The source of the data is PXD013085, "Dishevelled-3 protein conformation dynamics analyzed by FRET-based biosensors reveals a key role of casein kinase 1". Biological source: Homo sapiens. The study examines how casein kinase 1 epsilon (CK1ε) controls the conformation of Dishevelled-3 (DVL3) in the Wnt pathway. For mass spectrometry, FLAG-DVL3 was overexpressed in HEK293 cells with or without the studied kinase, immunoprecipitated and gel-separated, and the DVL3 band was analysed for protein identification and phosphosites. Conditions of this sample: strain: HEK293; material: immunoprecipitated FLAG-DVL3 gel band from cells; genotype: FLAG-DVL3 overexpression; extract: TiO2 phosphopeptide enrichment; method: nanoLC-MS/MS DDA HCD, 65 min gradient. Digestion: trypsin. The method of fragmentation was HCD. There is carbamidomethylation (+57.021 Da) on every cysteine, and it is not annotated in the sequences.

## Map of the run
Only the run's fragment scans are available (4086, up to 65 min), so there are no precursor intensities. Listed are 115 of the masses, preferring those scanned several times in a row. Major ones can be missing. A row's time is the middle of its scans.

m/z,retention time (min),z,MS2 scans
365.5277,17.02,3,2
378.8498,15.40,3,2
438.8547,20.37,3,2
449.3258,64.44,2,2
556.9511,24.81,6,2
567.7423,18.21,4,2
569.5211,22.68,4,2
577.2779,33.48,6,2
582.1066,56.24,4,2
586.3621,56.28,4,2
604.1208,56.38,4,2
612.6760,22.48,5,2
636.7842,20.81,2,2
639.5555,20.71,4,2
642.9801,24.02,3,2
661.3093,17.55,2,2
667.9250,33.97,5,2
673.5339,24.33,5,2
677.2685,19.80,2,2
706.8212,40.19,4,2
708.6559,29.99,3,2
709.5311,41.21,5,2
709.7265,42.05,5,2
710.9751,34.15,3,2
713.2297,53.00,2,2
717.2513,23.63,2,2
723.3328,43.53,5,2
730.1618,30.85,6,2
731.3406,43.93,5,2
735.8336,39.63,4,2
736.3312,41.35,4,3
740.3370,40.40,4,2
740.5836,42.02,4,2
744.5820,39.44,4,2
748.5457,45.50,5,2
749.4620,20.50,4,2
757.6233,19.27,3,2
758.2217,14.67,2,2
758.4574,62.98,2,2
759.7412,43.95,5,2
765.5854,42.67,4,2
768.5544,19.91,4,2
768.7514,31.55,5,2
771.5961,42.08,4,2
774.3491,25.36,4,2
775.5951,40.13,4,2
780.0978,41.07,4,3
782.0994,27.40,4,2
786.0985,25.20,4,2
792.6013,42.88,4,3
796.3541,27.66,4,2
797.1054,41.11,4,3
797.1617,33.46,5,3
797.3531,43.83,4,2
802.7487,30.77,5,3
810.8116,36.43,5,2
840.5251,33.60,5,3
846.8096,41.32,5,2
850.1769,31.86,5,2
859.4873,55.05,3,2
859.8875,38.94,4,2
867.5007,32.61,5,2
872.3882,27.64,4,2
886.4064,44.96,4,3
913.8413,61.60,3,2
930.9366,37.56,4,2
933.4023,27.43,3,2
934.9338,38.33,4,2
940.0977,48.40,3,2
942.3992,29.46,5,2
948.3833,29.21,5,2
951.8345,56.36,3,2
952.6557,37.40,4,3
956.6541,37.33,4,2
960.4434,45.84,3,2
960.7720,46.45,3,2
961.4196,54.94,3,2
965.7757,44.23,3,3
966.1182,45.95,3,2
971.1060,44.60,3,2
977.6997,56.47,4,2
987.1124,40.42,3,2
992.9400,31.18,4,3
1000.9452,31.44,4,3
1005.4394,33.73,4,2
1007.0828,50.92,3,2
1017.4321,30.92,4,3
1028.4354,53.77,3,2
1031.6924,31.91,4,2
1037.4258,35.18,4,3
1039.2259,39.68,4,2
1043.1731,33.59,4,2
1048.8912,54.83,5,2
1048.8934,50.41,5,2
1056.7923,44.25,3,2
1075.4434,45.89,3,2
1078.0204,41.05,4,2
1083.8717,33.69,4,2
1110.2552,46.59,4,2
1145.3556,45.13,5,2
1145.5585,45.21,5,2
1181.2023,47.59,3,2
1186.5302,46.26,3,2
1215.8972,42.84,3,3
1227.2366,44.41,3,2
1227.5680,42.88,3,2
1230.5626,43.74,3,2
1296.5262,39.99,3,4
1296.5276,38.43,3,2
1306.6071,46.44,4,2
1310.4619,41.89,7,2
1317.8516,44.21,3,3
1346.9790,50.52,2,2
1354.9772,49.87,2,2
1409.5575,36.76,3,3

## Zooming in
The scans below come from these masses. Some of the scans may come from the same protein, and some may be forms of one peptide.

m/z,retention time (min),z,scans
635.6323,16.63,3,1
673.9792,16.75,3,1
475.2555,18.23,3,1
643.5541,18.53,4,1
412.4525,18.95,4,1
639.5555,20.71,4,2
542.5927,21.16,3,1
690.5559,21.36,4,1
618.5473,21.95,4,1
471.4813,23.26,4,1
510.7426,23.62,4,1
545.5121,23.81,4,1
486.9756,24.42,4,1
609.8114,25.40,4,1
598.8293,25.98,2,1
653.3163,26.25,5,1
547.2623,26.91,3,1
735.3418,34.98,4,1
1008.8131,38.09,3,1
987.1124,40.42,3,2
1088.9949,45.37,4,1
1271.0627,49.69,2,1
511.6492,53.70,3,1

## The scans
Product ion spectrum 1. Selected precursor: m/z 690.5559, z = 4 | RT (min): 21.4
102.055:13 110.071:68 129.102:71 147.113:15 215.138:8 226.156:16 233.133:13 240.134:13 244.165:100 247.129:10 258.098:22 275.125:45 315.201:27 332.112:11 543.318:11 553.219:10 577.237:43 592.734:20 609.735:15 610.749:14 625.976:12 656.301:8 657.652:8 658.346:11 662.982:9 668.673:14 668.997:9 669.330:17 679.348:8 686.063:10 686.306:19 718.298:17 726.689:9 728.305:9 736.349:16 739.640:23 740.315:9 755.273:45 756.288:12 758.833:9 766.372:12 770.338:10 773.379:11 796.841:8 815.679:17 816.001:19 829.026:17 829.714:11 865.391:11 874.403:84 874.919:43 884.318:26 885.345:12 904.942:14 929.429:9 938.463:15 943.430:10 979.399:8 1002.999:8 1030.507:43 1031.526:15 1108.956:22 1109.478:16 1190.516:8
First choice: HHYDSDEKSETREN(deam)GVTDDLDAPK, probability 90%
Source protein: ATP-dependent RNA helicase DDX50 (DDX50, Q9BQ39)
Annotated peaks: y2 244.165, y8 874.403, y1-H2O 129.102, Imm-H 110.071, b6 755.273, b2 275.125, b14^3 577.237, y10 1030.507, y3 315.201, b7 884.318, b19^3 739.640, b19^2 1108.956, parent-NH3^4 686.306, b21^3 815.679, y22^3 829.026, y20^3 736.349, y2-H2O 226.156, y1 147.113, y17^2 938.463, Imm-E 102.055, b15-NH3^2 885.345, y17^3 625.976, y14^2 766.372, y6 658.346, y5 543.318, y7 773.379, internal SDE 332.112, y16-H2O^2 865.391, a2 247.129, parent-H2O^4 686.063, b4 553.219, y17-H2O^2 929.429

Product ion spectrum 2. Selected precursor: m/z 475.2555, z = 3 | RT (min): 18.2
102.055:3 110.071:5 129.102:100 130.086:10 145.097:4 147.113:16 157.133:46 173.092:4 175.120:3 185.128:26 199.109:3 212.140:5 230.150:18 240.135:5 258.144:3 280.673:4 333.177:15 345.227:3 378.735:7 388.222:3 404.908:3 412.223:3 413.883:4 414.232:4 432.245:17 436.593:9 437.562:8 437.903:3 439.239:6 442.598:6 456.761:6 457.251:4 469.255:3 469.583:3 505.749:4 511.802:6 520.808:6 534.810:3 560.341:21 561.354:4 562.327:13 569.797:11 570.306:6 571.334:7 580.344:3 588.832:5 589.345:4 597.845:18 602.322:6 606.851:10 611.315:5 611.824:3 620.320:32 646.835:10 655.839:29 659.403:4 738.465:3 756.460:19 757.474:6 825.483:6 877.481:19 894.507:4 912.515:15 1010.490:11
First choice: LATKSS(ph)PVKVGEK, probability 90%; or LATKS(ph)SPVKVGEK, probability 5%
Source protein: DNA ligase 3 (LIG3, P49916)
Annotated peaks under the best match: y1-H2O 129.102, a2 157.133, y11^2 620.320, y12^2 655.839, b2 185.128, y5 560.341, y7 756.460, internal TK 230.150, y4 432.245, y1 147.113, y3 333.177, y9-H3PO4 912.515, y10^2 569.797, y9 1010.490, y1-NH3 130.086, y12-H3PO4^2 606.851, y12-H2O^2 646.835, y12^3 437.562, y11-H3PO4^2 571.334, y7^2 378.735, y10-H3PO4^2 520.808, y9-H3PO4^2 456.761, y8-H3PO4 825.483, parent-H3PO4^3 442.598, internal TK-H2O 212.140, y11-H2O^2 611.315, y9^2 505.749, y4-H2O 414.232, y11^3 413.883, y6 659.403, internal AT-CO 145.097, internal AT 173.092, y5^2 280.673, parent-NH3^3 469.583, y2-H2O 258.144, Imm-E 102.055, internal ATKS 388.222, parent-H2O^3 469.255

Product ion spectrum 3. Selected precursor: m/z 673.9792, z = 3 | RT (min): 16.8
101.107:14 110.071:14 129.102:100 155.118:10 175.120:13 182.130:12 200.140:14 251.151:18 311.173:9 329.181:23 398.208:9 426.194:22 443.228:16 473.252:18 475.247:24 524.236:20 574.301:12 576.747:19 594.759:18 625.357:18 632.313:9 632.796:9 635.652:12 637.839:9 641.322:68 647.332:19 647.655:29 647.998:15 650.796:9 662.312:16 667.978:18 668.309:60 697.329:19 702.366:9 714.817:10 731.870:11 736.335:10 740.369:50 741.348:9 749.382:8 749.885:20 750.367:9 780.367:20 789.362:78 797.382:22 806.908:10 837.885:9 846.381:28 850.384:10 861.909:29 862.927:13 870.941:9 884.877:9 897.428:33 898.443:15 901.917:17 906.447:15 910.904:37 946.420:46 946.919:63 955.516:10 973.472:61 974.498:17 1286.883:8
First choice: KAENPSPRS(ph)PSSQTPNSR, probability 95%
Source protein: Denticleless protein homolog (DTL, Q9NZJ0)
Annotated peaks: y14^2 789.362, parent-H3PO4^3 641.322, y17^2 M+1 946.919, y9 973.472, parent-NH3^3 668.309, y14-H3PO4^2 740.369, y17^2 946.420, y16^2 910.904, y17-H3PO4^2 897.428, y16-H3PO4^2 861.909, y15^2 846.381, b9-H3PO4^2 475.247, b3 329.181, b4-NH3 426.194, b9^2 524.236, y4 473.252, parent-H2O^3 667.978, b4 443.228, b2 200.140, a1 101.107, y1 175.120, y5 574.301, b2-H2O 182.130, b13-H2O^2 714.817, b12-H2O^2 650.796, b3-H2O 311.173

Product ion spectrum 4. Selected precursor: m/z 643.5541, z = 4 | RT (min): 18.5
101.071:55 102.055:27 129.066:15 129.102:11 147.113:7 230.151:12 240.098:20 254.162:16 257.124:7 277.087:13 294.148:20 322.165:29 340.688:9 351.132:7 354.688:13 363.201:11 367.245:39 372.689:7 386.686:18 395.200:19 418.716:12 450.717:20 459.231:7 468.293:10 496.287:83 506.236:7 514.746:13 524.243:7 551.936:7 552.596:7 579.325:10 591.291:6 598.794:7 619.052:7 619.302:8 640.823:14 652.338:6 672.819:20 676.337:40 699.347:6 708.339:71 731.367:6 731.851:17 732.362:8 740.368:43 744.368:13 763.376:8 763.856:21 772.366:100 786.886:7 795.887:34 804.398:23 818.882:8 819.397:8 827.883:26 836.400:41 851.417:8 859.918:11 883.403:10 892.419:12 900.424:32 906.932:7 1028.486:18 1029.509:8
First choice: RPLEM(ox)EQQQAYRPEMKTEM(diox)K, probability 55%; or RPLEM(ox)EQQQAYRPEM(diox)KTEMK, probability 25%
Source protein: Heterogeneous nuclear ribonucleoprotein U-like protein 1 (HNRNPUL1, Q9BUJ2), if the peptide is right
Annotated peaks under the best match: b6 772.366, b4 496.287, y11^2 708.339, Imm-Q 101.071, y13^2 836.400, b3 367.245, b7 900.424, b5^2 322.165, Imm-E 102.055, y13-NH3^2 827.883, y12-NH3^2 763.856, b7^2 450.717, y10^2 672.819, b6^2 386.686, b8 1028.486, b2 254.162, a6 744.368, b8^2 514.746, internal EM(ox) 277.087, internal KT 230.151, y1-H2O 129.102, a4 468.293, b5-CH4SO 579.325, b7-NH3 883.403, internal QQ 257.124, y1 147.113, b8-NH3^2 506.236, y9^2 591.291

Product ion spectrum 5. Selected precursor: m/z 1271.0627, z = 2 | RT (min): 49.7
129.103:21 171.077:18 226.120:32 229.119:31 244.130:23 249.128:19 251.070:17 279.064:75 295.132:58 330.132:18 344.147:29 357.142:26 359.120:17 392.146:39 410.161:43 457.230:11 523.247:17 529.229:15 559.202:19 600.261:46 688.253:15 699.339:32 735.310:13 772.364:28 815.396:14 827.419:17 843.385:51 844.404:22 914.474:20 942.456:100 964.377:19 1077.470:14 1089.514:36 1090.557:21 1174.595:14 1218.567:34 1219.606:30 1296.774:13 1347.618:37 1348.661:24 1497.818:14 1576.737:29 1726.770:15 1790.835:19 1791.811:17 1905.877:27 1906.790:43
First choice: DKPSGDTAAVFEEGGDVDDLLDM(diox)I, probability 40%
Source protein: X-ray repair cross-complementing protein 5 (XRCC5, P13010), if the peptide is right
Annotated peaks: b10 942.456, internal DM(diox) 279.064, y2 295.132, b9 843.385, b6 600.261, y3 410.161, y3-H2O 392.146, b13 1347.618, b11 1089.514, b12 1218.567, b2-H2O 226.120, internal DL 229.119, internal DDL 344.147, internal PSGD 357.142, b2 244.130, internal DVD 330.132, internal EGGD 359.120, internal DM(diox)-CO 251.070, y4 523.247, internal PSGDTA 529.229, a9 815.396, internal DDLL 457.230

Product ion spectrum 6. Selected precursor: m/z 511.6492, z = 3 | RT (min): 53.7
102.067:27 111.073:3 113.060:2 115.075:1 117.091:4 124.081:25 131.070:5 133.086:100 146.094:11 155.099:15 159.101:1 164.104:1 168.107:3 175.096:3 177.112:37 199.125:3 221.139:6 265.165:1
First choice: no confident match

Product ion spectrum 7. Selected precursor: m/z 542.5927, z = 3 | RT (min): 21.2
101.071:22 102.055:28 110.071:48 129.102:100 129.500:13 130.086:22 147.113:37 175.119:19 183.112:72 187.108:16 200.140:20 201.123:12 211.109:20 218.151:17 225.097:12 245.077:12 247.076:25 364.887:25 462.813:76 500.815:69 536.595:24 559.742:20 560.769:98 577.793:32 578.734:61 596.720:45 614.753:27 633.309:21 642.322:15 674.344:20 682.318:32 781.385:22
First choice: unknown

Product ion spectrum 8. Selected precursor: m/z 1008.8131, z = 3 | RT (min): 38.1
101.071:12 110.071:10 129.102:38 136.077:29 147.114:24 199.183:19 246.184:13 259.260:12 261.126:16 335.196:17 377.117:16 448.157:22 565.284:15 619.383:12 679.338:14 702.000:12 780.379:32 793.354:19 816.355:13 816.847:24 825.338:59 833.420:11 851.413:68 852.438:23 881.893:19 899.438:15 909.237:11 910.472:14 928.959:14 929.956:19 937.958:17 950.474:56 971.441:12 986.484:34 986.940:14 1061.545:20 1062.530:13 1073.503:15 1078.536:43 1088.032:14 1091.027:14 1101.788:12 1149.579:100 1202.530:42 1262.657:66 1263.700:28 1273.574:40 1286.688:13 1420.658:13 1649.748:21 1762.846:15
First choice: ILGRNDDDSSEAM(ox)NDILAQVATNTETSK, probability 90%
Source protein: AP-1 complex subunit gamma-1 (AP1G1, O43747)
Annotated peaks: y11 1149.579, y8 851.413, y12 1262.657, b15^2 825.338, y9 950.474, y10 1078.536, b11 1202.530, b12 1273.574, y1-H2O 129.102, y7 780.379, y1 147.114, b16^2 881.893, a2 199.183, y3 335.196, internal M(ox)ND 377.117, b10 1073.503, y5 565.284, b8 899.438, y6 679.338, Imm-Q 101.071, y8-H2O 833.420

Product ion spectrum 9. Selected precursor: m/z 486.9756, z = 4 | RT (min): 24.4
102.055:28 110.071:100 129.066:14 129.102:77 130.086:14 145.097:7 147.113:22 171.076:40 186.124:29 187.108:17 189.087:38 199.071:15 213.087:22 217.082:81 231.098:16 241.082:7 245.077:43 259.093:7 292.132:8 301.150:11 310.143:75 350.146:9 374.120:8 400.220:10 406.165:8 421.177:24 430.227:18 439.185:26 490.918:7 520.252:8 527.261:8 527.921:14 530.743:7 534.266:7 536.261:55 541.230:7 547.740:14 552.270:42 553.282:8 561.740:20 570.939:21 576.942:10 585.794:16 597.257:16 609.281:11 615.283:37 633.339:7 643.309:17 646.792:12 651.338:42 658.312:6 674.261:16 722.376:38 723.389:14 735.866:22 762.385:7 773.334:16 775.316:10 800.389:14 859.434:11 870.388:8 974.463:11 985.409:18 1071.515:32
First choice: TDEEGKDVPDHAVLEM(diox)K, probability 90%
Source protein: Heterogeneous nuclear ribonucleoprotein U-like protein 1 (HNRNPUL1, Q9BUJ2)
Annotated peaks: Imm-H 110.071, b2 217.082, y1-H2O 129.102, y2 310.143, y9^2 536.261, internal DE 245.077, y4 552.270, y5 651.338, y6 722.376, a2 189.087, y16^3 615.283, y9 1071.515, internal GK 186.124, Imm-E 102.055, y3 439.185, y3-H2O 421.177, y13^2 735.866, y1 147.113, internal PD 213.087, y11^2 643.309, y10^2 585.794, internal EE-CO 231.098, b2-H2O 199.071, y14^2 800.389, y1-NH3 130.086, y7 859.434, internal GKD 301.150, y8 974.463, y15^3 576.942, b7 775.316, internal GKDV 400.220, internal PDH 350.146, internal LEM(diox) 406.165, y2-H2O 292.132, internal PDHAV 520.252, internal DEE 374.120, y9-H2O^2 527.261, internal PDHAVL 633.339, y13^3 490.918, internal EE 259.093, internal EE-H2O 241.082

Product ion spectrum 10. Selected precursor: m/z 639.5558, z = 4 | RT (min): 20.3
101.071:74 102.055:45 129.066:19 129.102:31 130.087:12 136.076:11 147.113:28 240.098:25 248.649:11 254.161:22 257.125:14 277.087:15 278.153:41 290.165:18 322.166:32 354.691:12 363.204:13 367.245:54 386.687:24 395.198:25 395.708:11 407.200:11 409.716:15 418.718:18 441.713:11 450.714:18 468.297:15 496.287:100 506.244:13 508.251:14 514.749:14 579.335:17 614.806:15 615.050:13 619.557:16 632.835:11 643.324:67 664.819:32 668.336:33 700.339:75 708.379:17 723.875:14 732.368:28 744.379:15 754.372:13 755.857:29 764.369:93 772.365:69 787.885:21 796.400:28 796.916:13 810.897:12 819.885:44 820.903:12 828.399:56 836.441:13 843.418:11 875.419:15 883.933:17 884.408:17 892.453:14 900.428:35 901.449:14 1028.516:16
First choice: RPLEM(ox)EQQQAYRPEM(ox)KTEMK, probability 99%
Source protein: Heterogeneous nuclear ribonucleoprotein U-like protein 1 (HNRNPUL1, Q9BUJ2)
Annotated peaks: b4 496.287, y12^2 764.369, y11^2 700.339, Imm-Q 101.071, b6 772.365, b5 643.324, y13^2 828.399, b3 367.245, Imm-E 102.055, y13-NH3^2 819.885, y2 278.153, b7 900.428, y11-CH4SO^2 668.336, y10^2 664.819, b5^2 322.166, y1-H2O 129.102, y12-NH3^2 755.857, y13-CH4SO^2 796.400, y1 147.113, y12-CH4SO^2 732.368, b6^2 386.687, b2 254.161, b7^2 450.714, internal EM(ox) 277.087, y4 508.251, internal QQ 257.125, b8^2 514.749, y1-NH3 130.087, b4^2 248.649, y3 407.200, Imm-Y 136.076, b7-H2O^2 441.713

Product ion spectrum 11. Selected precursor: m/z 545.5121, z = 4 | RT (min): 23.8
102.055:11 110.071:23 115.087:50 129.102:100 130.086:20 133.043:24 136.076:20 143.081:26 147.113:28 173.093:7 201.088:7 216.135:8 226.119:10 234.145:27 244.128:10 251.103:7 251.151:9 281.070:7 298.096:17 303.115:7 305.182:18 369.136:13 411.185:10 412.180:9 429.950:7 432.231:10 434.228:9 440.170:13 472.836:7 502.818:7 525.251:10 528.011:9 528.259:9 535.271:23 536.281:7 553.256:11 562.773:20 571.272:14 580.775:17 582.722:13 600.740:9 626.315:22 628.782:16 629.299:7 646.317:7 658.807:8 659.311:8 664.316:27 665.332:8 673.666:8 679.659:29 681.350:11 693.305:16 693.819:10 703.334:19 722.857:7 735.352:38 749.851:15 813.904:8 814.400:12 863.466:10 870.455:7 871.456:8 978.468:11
First choice: AACHLKLEDYDKAETEASK, probability 99%
Source protein: Protein unc-45 homolog A (UNC45A, Q9H3U1)
Annotated peaks: y1-H2O 129.102, a2 115.087, y7 735.352, y17^3 679.659, y1 147.113, y2 234.145, y6 664.316, b2 143.081, Imm-C(cam) 133.043, Imm-H 110.071, y5 535.271, y16^3 626.315, Imm-Y 136.076, y1-NH3 130.086, y18^3 703.334, y3 305.182, internal CH 298.096, y12^2 693.305, y11^2 628.782, y13^2 749.851, y10^2 571.272, b4 440.170, internal ACH 369.136, y14^2 M+1 814.400, b5 553.256, Imm-E 102.055, b6 681.350, y9 978.468, internal DK 244.128, y8^2 432.231, y4 434.228, internal HL 251.151, y14^2 813.904, y2-H2O 216.135, b11^2 M+1 659.311, b11^2 658.807, b3 303.115, internal AE-CO 173.093, b12^2 722.857, internal AE 201.088

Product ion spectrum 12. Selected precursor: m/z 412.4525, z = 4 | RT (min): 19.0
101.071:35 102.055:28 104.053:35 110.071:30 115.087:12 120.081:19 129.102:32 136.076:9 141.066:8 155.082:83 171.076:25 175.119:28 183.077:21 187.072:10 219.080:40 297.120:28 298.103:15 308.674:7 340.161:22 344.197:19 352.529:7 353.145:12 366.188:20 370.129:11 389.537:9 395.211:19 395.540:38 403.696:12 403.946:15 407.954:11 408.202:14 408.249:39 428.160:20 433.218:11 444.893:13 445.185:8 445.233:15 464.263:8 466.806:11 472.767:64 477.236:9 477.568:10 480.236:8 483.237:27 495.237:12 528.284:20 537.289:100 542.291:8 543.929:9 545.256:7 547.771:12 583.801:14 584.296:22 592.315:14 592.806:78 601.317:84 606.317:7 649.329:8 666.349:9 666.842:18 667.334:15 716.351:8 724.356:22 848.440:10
First choice: QADMQEEKNRIER, probability 99%
Source protein: Puromycin-sensitive aminopeptidase (NPEPPS, P55786)
Annotated peaks: y8^2 537.289, y9^2 601.317, y9-NH3^2 592.806, y7^2 472.767, y6^2 408.249, Imm-M 104.053, a1 101.071, b3-H2O 297.120, Imm-E 102.055, y1 175.119, y11^3 483.237, y11^2 724.356, b2-NH3 183.077, y8-H2O^2 528.284, b4-H2O 428.160, y5^2 344.197, y10^2 666.842, b3-NH3 298.103, parent-NH3^4 408.202, y9-H2O^2 592.315, y10^3 444.893, parent-H2O^4 407.954, internal AD 187.072

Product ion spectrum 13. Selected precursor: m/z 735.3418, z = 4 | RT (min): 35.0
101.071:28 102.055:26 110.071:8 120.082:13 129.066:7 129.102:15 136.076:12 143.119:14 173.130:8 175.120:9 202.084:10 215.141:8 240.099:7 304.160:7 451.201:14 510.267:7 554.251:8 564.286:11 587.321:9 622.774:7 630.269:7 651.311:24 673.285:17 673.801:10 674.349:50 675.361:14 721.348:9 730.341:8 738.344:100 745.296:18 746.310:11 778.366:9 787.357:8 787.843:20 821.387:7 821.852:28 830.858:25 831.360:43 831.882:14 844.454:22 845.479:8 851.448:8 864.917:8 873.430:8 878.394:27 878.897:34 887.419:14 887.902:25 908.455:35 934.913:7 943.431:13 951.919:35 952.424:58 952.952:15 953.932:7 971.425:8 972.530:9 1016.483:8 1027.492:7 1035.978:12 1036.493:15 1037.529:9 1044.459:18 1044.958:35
First choice: NSFSGHDPQHHTIDSLEQGISSLM(ox)ER, probability 99%
Source protein: Dixin (DIXDC1, Q155Q3)
Annotated peaks: y6 738.344, b17^2 M+1 952.424, y6-CH4SO 674.349, b15^2 M+1 831.360, y8 908.455, b17^2 951.919, b19^2 M+1 1044.958, b16-NH3^2 878.897, b15-H2O^2 821.852, Imm-Q 101.071, b16-H2O^2 878.394, Imm-E 102.055, b15^2 830.858, y5 651.311, y8-CH4SO 844.454, b19^2 1044.459, b7 745.296, b12^2 673.285, y9 1036.493, y3 451.201, Imm-F 120.082, y4 564.286, b2 202.084, y1 175.120, y5-CH4SO 587.321, b14^2 787.357, Imm-H 110.071, internal TI 215.141, b15^3 554.251, b11^2 622.774, b6 630.269, y2 304.160

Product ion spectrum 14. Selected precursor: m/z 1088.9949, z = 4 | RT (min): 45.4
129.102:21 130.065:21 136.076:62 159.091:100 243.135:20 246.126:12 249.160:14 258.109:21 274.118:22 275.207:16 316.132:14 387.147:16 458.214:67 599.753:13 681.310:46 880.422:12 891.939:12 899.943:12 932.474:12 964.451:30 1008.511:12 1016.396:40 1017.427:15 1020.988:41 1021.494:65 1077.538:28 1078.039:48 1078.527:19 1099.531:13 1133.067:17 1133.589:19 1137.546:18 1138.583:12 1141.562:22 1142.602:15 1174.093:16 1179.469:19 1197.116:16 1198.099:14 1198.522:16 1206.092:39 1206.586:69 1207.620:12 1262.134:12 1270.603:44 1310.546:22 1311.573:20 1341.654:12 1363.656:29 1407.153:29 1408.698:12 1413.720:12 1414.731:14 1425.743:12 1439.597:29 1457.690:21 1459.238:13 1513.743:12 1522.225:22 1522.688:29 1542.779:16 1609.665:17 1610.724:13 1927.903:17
First choice: DWRPGS(ph)PGTYLETSWEEQLLEQQEYLEKEM(ox)EEAKK, probability 98%
Source protein: Dixin (DIXDC1, Q155Q3)
Annotated peaks: Imm-W 159.091, y19^2 M+1 1206.586, b3 458.214, y16^2 M+1 1021.494, Imm-Y 136.076, y17^2 M+1 1078.039, b6-H3PO4 681.310, y20^2 1270.603, y16^2 1020.988, b9-H2O 1016.396, y19^2 1206.092, y15^2 964.451, y21^2 1363.656, y22^2 1407.153, b12 1439.597, y17^2 1077.538, y18^2 1141.562, b11 1310.546, a2 274.118, y24^2 1522.225, y1-H2O 129.102, y23^2 1457.690, internal EQ 258.109, internal LE 243.135, b10-H2O 1179.469, y9 1137.546, b14-H2O 1609.665, y18-NH3^2 1133.067, y15 1927.903, y2 275.207, y19-CH4SO^2 1174.093, y11 M+1 1414.731, internal WE 316.132, y7 880.422, y14^2 899.943, y8 1008.511, y11 1413.720

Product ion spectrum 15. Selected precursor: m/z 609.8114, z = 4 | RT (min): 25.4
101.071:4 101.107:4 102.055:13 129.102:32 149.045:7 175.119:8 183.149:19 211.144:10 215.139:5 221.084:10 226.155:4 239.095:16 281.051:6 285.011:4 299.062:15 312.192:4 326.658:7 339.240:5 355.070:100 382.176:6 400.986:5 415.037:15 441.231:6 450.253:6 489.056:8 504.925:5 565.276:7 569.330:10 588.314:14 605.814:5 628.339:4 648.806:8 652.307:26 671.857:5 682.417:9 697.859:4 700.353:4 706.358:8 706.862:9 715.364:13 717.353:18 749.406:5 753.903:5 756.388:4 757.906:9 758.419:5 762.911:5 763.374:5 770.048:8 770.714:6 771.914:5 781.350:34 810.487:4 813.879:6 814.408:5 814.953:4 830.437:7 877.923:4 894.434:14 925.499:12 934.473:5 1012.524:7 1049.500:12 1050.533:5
First choice: KPITEIQDSKDSSLLESDM(ox)KR, probability 99%
Source protein: Nuclear valosin-containing protein-like (NVL, O15381)
Annotated peaks: y6 781.350, y5 652.307, y6-CH4SO 717.353, y7 894.434, y5-CH4SO 588.314, b13^2 715.364, Imm-E 102.055, y18^2 1049.500, b8 925.499, b5 569.330, b6 682.417, b13-NH3^2 706.862, b13-H2O^2 706.358, y20^3 770.048, y1 175.119, y11^2 648.806, b9 1012.524, y5^2 326.658, y7-CH4SO 830.437, y4 565.276, y14^2 813.879, y3 450.253, y6-H2O^2 382.176, b14^2 771.914, y16^2 934.473, b12^2 671.857, b3 339.240, b14-H2O^2 762.911, y15^2 877.923, b7 810.487, Imm-Q 101.071, b11^2 628.339, a1 101.107, b2 226.155, internal PIT 312.192

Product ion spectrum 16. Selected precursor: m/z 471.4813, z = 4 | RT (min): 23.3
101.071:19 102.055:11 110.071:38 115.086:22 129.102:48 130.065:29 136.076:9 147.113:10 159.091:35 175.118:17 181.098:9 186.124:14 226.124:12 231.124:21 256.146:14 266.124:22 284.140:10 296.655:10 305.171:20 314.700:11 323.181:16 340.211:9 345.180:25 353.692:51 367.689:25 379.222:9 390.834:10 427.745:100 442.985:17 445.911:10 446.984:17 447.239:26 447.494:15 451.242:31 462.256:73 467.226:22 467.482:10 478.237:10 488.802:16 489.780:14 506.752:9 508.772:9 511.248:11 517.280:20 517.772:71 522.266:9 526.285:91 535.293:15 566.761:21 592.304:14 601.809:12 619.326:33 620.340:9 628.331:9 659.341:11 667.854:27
First choice: GKHQPWQS(ph)PERPLSR, probability 99%
Source protein: Zinc phosphodiesterase ELAC protein 2 (ELAC2, Q9BQ52)
Annotated peaks: y7^2 427.745, y9-H3PO4^2 526.285, y8-H3PO4^2 462.256, Imm-H 110.071, Imm-W 159.091, y10-H3PO4^2 619.326, b4 451.242, y11-H3PO4^2 667.854, parent-H3PO4^4 M+1 447.239, b6^2 367.689, parent-NH3^4 467.226, internal HQ 266.124, y9-NH3^2 566.761, b3-H2O 305.171, Imm-Q 101.071, parent-H3PO4^4 446.984, y1 175.118, b3 323.181, parent-H3PO4^4 M+2 447.494, internal PW-CO 256.146, b2 186.124, b4^2 226.124, y5^2 314.700, Imm-E 102.055, y8^2 511.248, internal PW 284.140, y11^3 478.237, y6^2 379.222

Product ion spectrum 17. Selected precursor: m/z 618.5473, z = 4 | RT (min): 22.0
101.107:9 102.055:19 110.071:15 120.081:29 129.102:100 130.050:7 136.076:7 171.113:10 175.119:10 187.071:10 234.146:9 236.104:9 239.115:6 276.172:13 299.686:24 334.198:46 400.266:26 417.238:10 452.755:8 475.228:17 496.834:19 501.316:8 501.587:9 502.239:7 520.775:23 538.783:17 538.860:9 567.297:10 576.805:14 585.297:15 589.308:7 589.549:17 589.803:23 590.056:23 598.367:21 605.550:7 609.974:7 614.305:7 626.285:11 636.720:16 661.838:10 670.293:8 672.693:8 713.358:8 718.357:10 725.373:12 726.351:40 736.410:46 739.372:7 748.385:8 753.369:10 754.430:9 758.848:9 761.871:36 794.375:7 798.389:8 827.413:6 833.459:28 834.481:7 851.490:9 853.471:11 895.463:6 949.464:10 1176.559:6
First choice: KFSGFSAKPNNSGEAPSS(ph)PTPKR, probability 95%
Source protein: DNA ligase 3 (LIG3, P49916)
Annotated peaks: y6-H3PO4^2 334.198, b14^2 726.351, b15^2 761.871, Imm-F 120.081, y3 400.266, y5^2 299.686, b11^2 589.803, y5 598.367, Imm-E 102.055, y8^2 475.228, b2 276.172, b7 725.373, b8 853.471, internal GE 187.071, b15-NH3^2 753.369, b5 567.297, b13^2 661.838, y8 949.464, y1 175.119, y8-H3PO4 851.490, a1 101.107, y7-H3PO4 754.430, y4 501.316, y9-NH3^2 502.239

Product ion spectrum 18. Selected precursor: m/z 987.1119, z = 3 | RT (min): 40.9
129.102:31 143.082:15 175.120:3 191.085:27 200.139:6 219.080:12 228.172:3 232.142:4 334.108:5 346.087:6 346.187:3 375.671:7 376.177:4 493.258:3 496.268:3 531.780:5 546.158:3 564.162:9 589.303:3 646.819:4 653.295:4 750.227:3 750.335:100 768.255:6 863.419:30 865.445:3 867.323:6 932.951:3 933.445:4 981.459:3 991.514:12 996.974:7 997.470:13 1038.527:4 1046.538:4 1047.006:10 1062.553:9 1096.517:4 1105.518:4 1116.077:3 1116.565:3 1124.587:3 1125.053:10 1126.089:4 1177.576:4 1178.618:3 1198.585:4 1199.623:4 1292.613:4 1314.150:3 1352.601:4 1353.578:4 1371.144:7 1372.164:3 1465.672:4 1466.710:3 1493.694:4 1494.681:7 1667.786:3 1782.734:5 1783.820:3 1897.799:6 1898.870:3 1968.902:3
First choice: SMDDDFGVVKEEISDDNAKLPCFNGR at M+1, probability 90%
Source protein: Segment polarity protein dishevelled homolog DVL-3 (DVL3, Q92997)
Annotated peaks: y6 750.335, y7 863.419, a2 191.085, y17^2 M+1 997.470, y8 991.514, b2 219.080, y9 1062.553, b5 564.162, y6^2 375.671, y17^2 996.974, b7 768.255, internal DDD 346.087, internal AK 200.139, b8 867.323, b3 334.108, b16 1782.734, y9^2 531.780, b13 1465.672, y13 1493.694, y5 653.295, y2 232.142, y4 493.258, y1 175.120, internal VK 228.172, y3 346.187, b7-H2O 750.227, y8^2 496.268, b5-H2O 546.158

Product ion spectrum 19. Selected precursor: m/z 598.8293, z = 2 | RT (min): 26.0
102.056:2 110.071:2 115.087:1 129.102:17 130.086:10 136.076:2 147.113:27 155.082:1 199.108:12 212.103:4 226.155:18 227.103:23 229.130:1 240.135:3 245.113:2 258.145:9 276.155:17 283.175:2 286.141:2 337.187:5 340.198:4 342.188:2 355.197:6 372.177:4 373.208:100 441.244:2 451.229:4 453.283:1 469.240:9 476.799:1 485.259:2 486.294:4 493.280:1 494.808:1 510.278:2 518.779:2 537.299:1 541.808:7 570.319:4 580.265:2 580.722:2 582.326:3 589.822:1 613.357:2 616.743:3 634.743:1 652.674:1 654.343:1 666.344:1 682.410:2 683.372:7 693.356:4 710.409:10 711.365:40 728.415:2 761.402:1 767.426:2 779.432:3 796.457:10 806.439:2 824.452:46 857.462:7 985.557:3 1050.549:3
First choice: GGPKEELIPEK, probability 99%
Source protein: N-alpha-acetyltransferase 15, NatA auxiliary subunit (NAA15, Q9BXJ9)
Annotated peaks: y3 373.208, b8 824.452, b7 711.365, y1 147.113, internal PE 227.103, internal PK 226.155, y2 276.155, y1-H2O 129.102, internal PE-CO 199.108, a8 796.457, y6-H2O 710.409, y1-NH3 130.086, y2-H2O 258.145, b5 469.240, y9^2 541.808, a7 683.372, y7 857.462, y3-H2O 355.197, b4 340.198, internal EEL 372.177, b3 212.103, b5-H2O 451.229, b7-H2O 693.356, y4 486.294, y10^2 570.319, y8 985.557, b10 1050.549, internal GPK 283.175, y6 728.415, b8-H2O 806.439, internal EELI 485.259, a5 441.244, Imm-E 102.056, parent-H2O^2 589.822, y8^2 493.280, internal GP 155.082

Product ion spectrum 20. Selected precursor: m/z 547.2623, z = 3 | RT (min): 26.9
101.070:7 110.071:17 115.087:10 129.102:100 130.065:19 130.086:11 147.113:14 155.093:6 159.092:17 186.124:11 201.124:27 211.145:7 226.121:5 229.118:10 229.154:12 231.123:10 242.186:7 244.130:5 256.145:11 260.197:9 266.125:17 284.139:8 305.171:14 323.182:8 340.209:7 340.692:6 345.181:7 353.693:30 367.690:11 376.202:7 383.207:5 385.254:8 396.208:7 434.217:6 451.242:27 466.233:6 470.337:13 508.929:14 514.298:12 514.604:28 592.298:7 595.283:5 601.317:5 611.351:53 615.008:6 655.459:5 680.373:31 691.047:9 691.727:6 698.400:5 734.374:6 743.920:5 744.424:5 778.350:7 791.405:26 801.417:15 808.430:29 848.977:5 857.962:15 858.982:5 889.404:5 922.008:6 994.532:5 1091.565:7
Compared with scan 16, the neutral mass is about 243.13 Da lighter. Shared peaks include that scan's b2, b3, b4, b4^2 and b6^2.
First choice: GKHQPWQS(ph)PERPL, probability 99%
Source protein: Zinc phosphodiesterase ELAC protein 2 (ELAC2, Q9BQ52)
Annotated peaks: y5 611.351, y6-H3PO4 680.373, y7-H3PO4 808.430, parent-H3PO4^3 514.604, b4 451.242, Imm-H 110.071, Imm-W 159.092, b3-H2O 305.171, y4 514.298, y2 229.154, b6^2 367.690, b2 186.124, y3 385.254, b3 323.182, y9-H3PO4 1091.565, Imm-Q 101.070, y6 778.350, y2-H2O 211.145, b4-NH3 434.217, b6 734.374, b8-H3PO4^2 466.233, y6-H3PO4^2 340.692, b4^2 226.121, internal PER 383.207

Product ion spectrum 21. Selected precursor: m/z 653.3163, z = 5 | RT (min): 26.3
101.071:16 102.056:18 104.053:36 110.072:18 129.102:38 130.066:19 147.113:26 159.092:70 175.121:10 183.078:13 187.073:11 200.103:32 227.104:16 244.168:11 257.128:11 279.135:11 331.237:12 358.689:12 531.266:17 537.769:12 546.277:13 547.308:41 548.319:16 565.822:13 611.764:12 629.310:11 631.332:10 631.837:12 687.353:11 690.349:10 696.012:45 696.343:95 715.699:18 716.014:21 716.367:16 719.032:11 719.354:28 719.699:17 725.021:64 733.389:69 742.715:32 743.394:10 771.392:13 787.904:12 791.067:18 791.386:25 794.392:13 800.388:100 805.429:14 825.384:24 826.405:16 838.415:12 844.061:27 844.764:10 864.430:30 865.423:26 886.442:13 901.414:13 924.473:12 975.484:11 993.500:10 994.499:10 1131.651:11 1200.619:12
First choice: SHIRTDDVHAKDNTRPGANSPEMWSEAIK, probability 90%
Source protein: ATP-dependent RNA helicase DDX1 (DDX1, Q92499)
Annotated peaks: b22^3 800.388, b19^3 M+1 696.343, Imm-W 159.092, y6 733.389, b20^3 725.021, b19^3 696.012, y5 547.308, y1-H2O 129.102, Imm-M 104.053, y7 864.430, b23^3 844.061, y1 147.113, b15-NH3^2 865.423, b7 825.384, Imm-H 110.072, Imm-E 102.056, b9^2 531.266, internal PE 227.104, y6-NH3 716.367, y3 331.237, y6-NH3^2 358.689

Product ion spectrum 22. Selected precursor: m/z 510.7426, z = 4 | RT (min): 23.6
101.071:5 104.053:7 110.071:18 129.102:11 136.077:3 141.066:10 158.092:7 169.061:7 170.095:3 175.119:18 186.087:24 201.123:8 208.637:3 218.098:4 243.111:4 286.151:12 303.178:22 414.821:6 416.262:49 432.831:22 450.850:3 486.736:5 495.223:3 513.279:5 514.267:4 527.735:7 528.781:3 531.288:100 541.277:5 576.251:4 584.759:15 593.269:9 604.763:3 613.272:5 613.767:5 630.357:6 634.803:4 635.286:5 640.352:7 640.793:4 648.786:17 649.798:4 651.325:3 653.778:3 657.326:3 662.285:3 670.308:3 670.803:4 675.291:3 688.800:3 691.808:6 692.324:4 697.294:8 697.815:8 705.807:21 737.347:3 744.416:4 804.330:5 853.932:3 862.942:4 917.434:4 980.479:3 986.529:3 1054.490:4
First choice: ANMDKDELHNQNVDLQR, probability 99%
Source protein: Dixin (DIXDC1, Q155Q3)
Annotated peaks: y4 531.288, y3 416.262, b2 186.087, y2 303.178, b12^2 705.807, y1 175.119, Imm-H 110.071, b11^2 648.786, b10^2 584.759, y2-NH3 286.151, b12-NH3^2 697.294, b9^2 527.735, b2-NH3 169.061, Imm-M 104.053, a2 158.092, y5 630.357, y4-H2O 513.279, Imm-Q 101.071, internal NQ 243.111, y4-NH3 514.267, y3^2 208.637, internal DELH 495.223

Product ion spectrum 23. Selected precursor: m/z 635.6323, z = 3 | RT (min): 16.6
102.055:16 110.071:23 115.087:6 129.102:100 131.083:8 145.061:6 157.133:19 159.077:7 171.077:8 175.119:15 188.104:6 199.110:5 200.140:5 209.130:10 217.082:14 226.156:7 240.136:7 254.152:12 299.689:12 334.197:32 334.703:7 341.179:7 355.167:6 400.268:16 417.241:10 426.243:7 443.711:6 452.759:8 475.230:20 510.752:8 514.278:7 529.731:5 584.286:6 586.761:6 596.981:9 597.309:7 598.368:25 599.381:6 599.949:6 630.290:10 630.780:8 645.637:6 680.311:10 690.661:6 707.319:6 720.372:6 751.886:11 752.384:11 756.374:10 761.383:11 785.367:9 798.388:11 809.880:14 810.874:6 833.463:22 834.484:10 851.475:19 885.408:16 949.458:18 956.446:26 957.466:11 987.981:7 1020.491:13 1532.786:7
Compared with scan 17, the neutral mass is about 566.29 Da lighter. Shared peaks include that scan's y1, y3, y5, y5^2, y8 and y8^2.
First choice: SAKPNNSGEAPSS(ph)PTPKR, probability 95%
Source protein: DNA ligase 3 (LIG3, P49916)
Annotated peaks: y6-H3PO4^2 334.197, b10 956.446, y5 598.368, y8^2 475.230, y8-H3PO4 851.475, y8 949.458, Imm-E 102.055, y3 400.268, b9 885.408, y1 175.119, y9 1020.491, y5^2 299.689, b8 756.374, a2 131.083, y9^2 510.752, y8-H3PO4^2 426.243, b2 159.077

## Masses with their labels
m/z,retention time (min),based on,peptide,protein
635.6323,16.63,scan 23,SAKPNNSGEAPSS(ph)PTPKR,LIG3
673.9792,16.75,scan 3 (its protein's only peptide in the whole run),KAENPSPRS(ph)PSSQTPNSR,DTL (rests on one peptide)
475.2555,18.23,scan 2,LATKSS(ph)PVKVGEK (site uncertain),LIG3
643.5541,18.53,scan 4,RPLEM(ox)EQQQAYRPEMKTEM(diox)K (uncertain),"HNRNPUL1, if the peptide is right"
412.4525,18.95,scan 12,QADMQEEKNRIER,NPEPPS
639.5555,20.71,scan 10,RPLEM(ox)EQQQAYRPEM(ox)KTEMK,HNRNPUL1
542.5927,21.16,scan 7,unknown,-
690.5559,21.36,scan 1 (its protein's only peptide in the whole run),HHYDSDEKSETREN(deam)GVTDDLDAPK,DDX50 (rests on one peptide)
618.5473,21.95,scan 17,KFSGFSAKPNNSGEAPSS(ph)PTPKR,LIG3
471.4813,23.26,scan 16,GKHQPWQS(ph)PERPLSR,ELAC2
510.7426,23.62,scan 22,ANMDKDELHNQNVDLQR,DIXDC1
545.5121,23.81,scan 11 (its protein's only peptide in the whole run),AACHLKLEDYDKAETEASK,UNC45A (rests on one peptide)
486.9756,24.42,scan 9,TDEEGKDVPDHAVLEM(diox)K,HNRNPUL1
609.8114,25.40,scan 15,KPITEIQDSKDSSLLESDM(ox)KR,NVL
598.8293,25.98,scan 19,GGPKEELIPEK,NAA15
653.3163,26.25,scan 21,SHIRTDDVHAKDNTRPGANSPEMWSEAIK,DDX1
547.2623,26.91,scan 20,GKHQPWQS(ph)PERPL,ELAC2
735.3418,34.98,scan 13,NSFSGHDPQHHTIDSLEQGISSLM(ox)ER,DIXDC1
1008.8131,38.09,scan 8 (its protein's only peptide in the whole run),ILGRNDDDSSEAM(ox)NDILAQVATNTETSK,AP1G1 (rests on one peptide)
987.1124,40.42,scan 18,SMDDDFGVVKEEISDDNAKLPCFNGR at M+1,DVL3
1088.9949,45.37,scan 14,DWRPGS(ph)PGTYLETSWEEQLLEQQEYLEKEM(ox)EEAKK,DIXDC1
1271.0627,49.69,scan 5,DKPSGDTAAVFEEGGDVDDLLDM(diox)I (only a guess),"XRCC5, if the peptide is right"
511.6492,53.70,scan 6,unknown,-

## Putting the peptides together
- Scans 2, 17 and 23: 3 peptides of DNA ligase 3 (LIG3, P49916). These scans cover residues 225-247 and 908-920 of its 1009 residues.
- Scans 9 and 10: 2 peptides of Heterogeneous nuclear ribonucleoprotein U-like protein 1 (HNRNPUL1, Q9BUJ2). These scans cover residues 127-146 and 546-562 of its 856 residues. Scan 4 may belong here too.
- Scans 13, 14 and 22: 3 peptides of Dixin (DIXDC1, Q155Q3). These scans cover residues 266-300, 395-411 and 525-550 of its 683 residues.
- Scans 16 and 20: 2 peptides of Zinc phosphodiesterase ELAC protein 2 (ELAC2, Q9BQ52). These scans cover residues 192-206 of its 826 residues.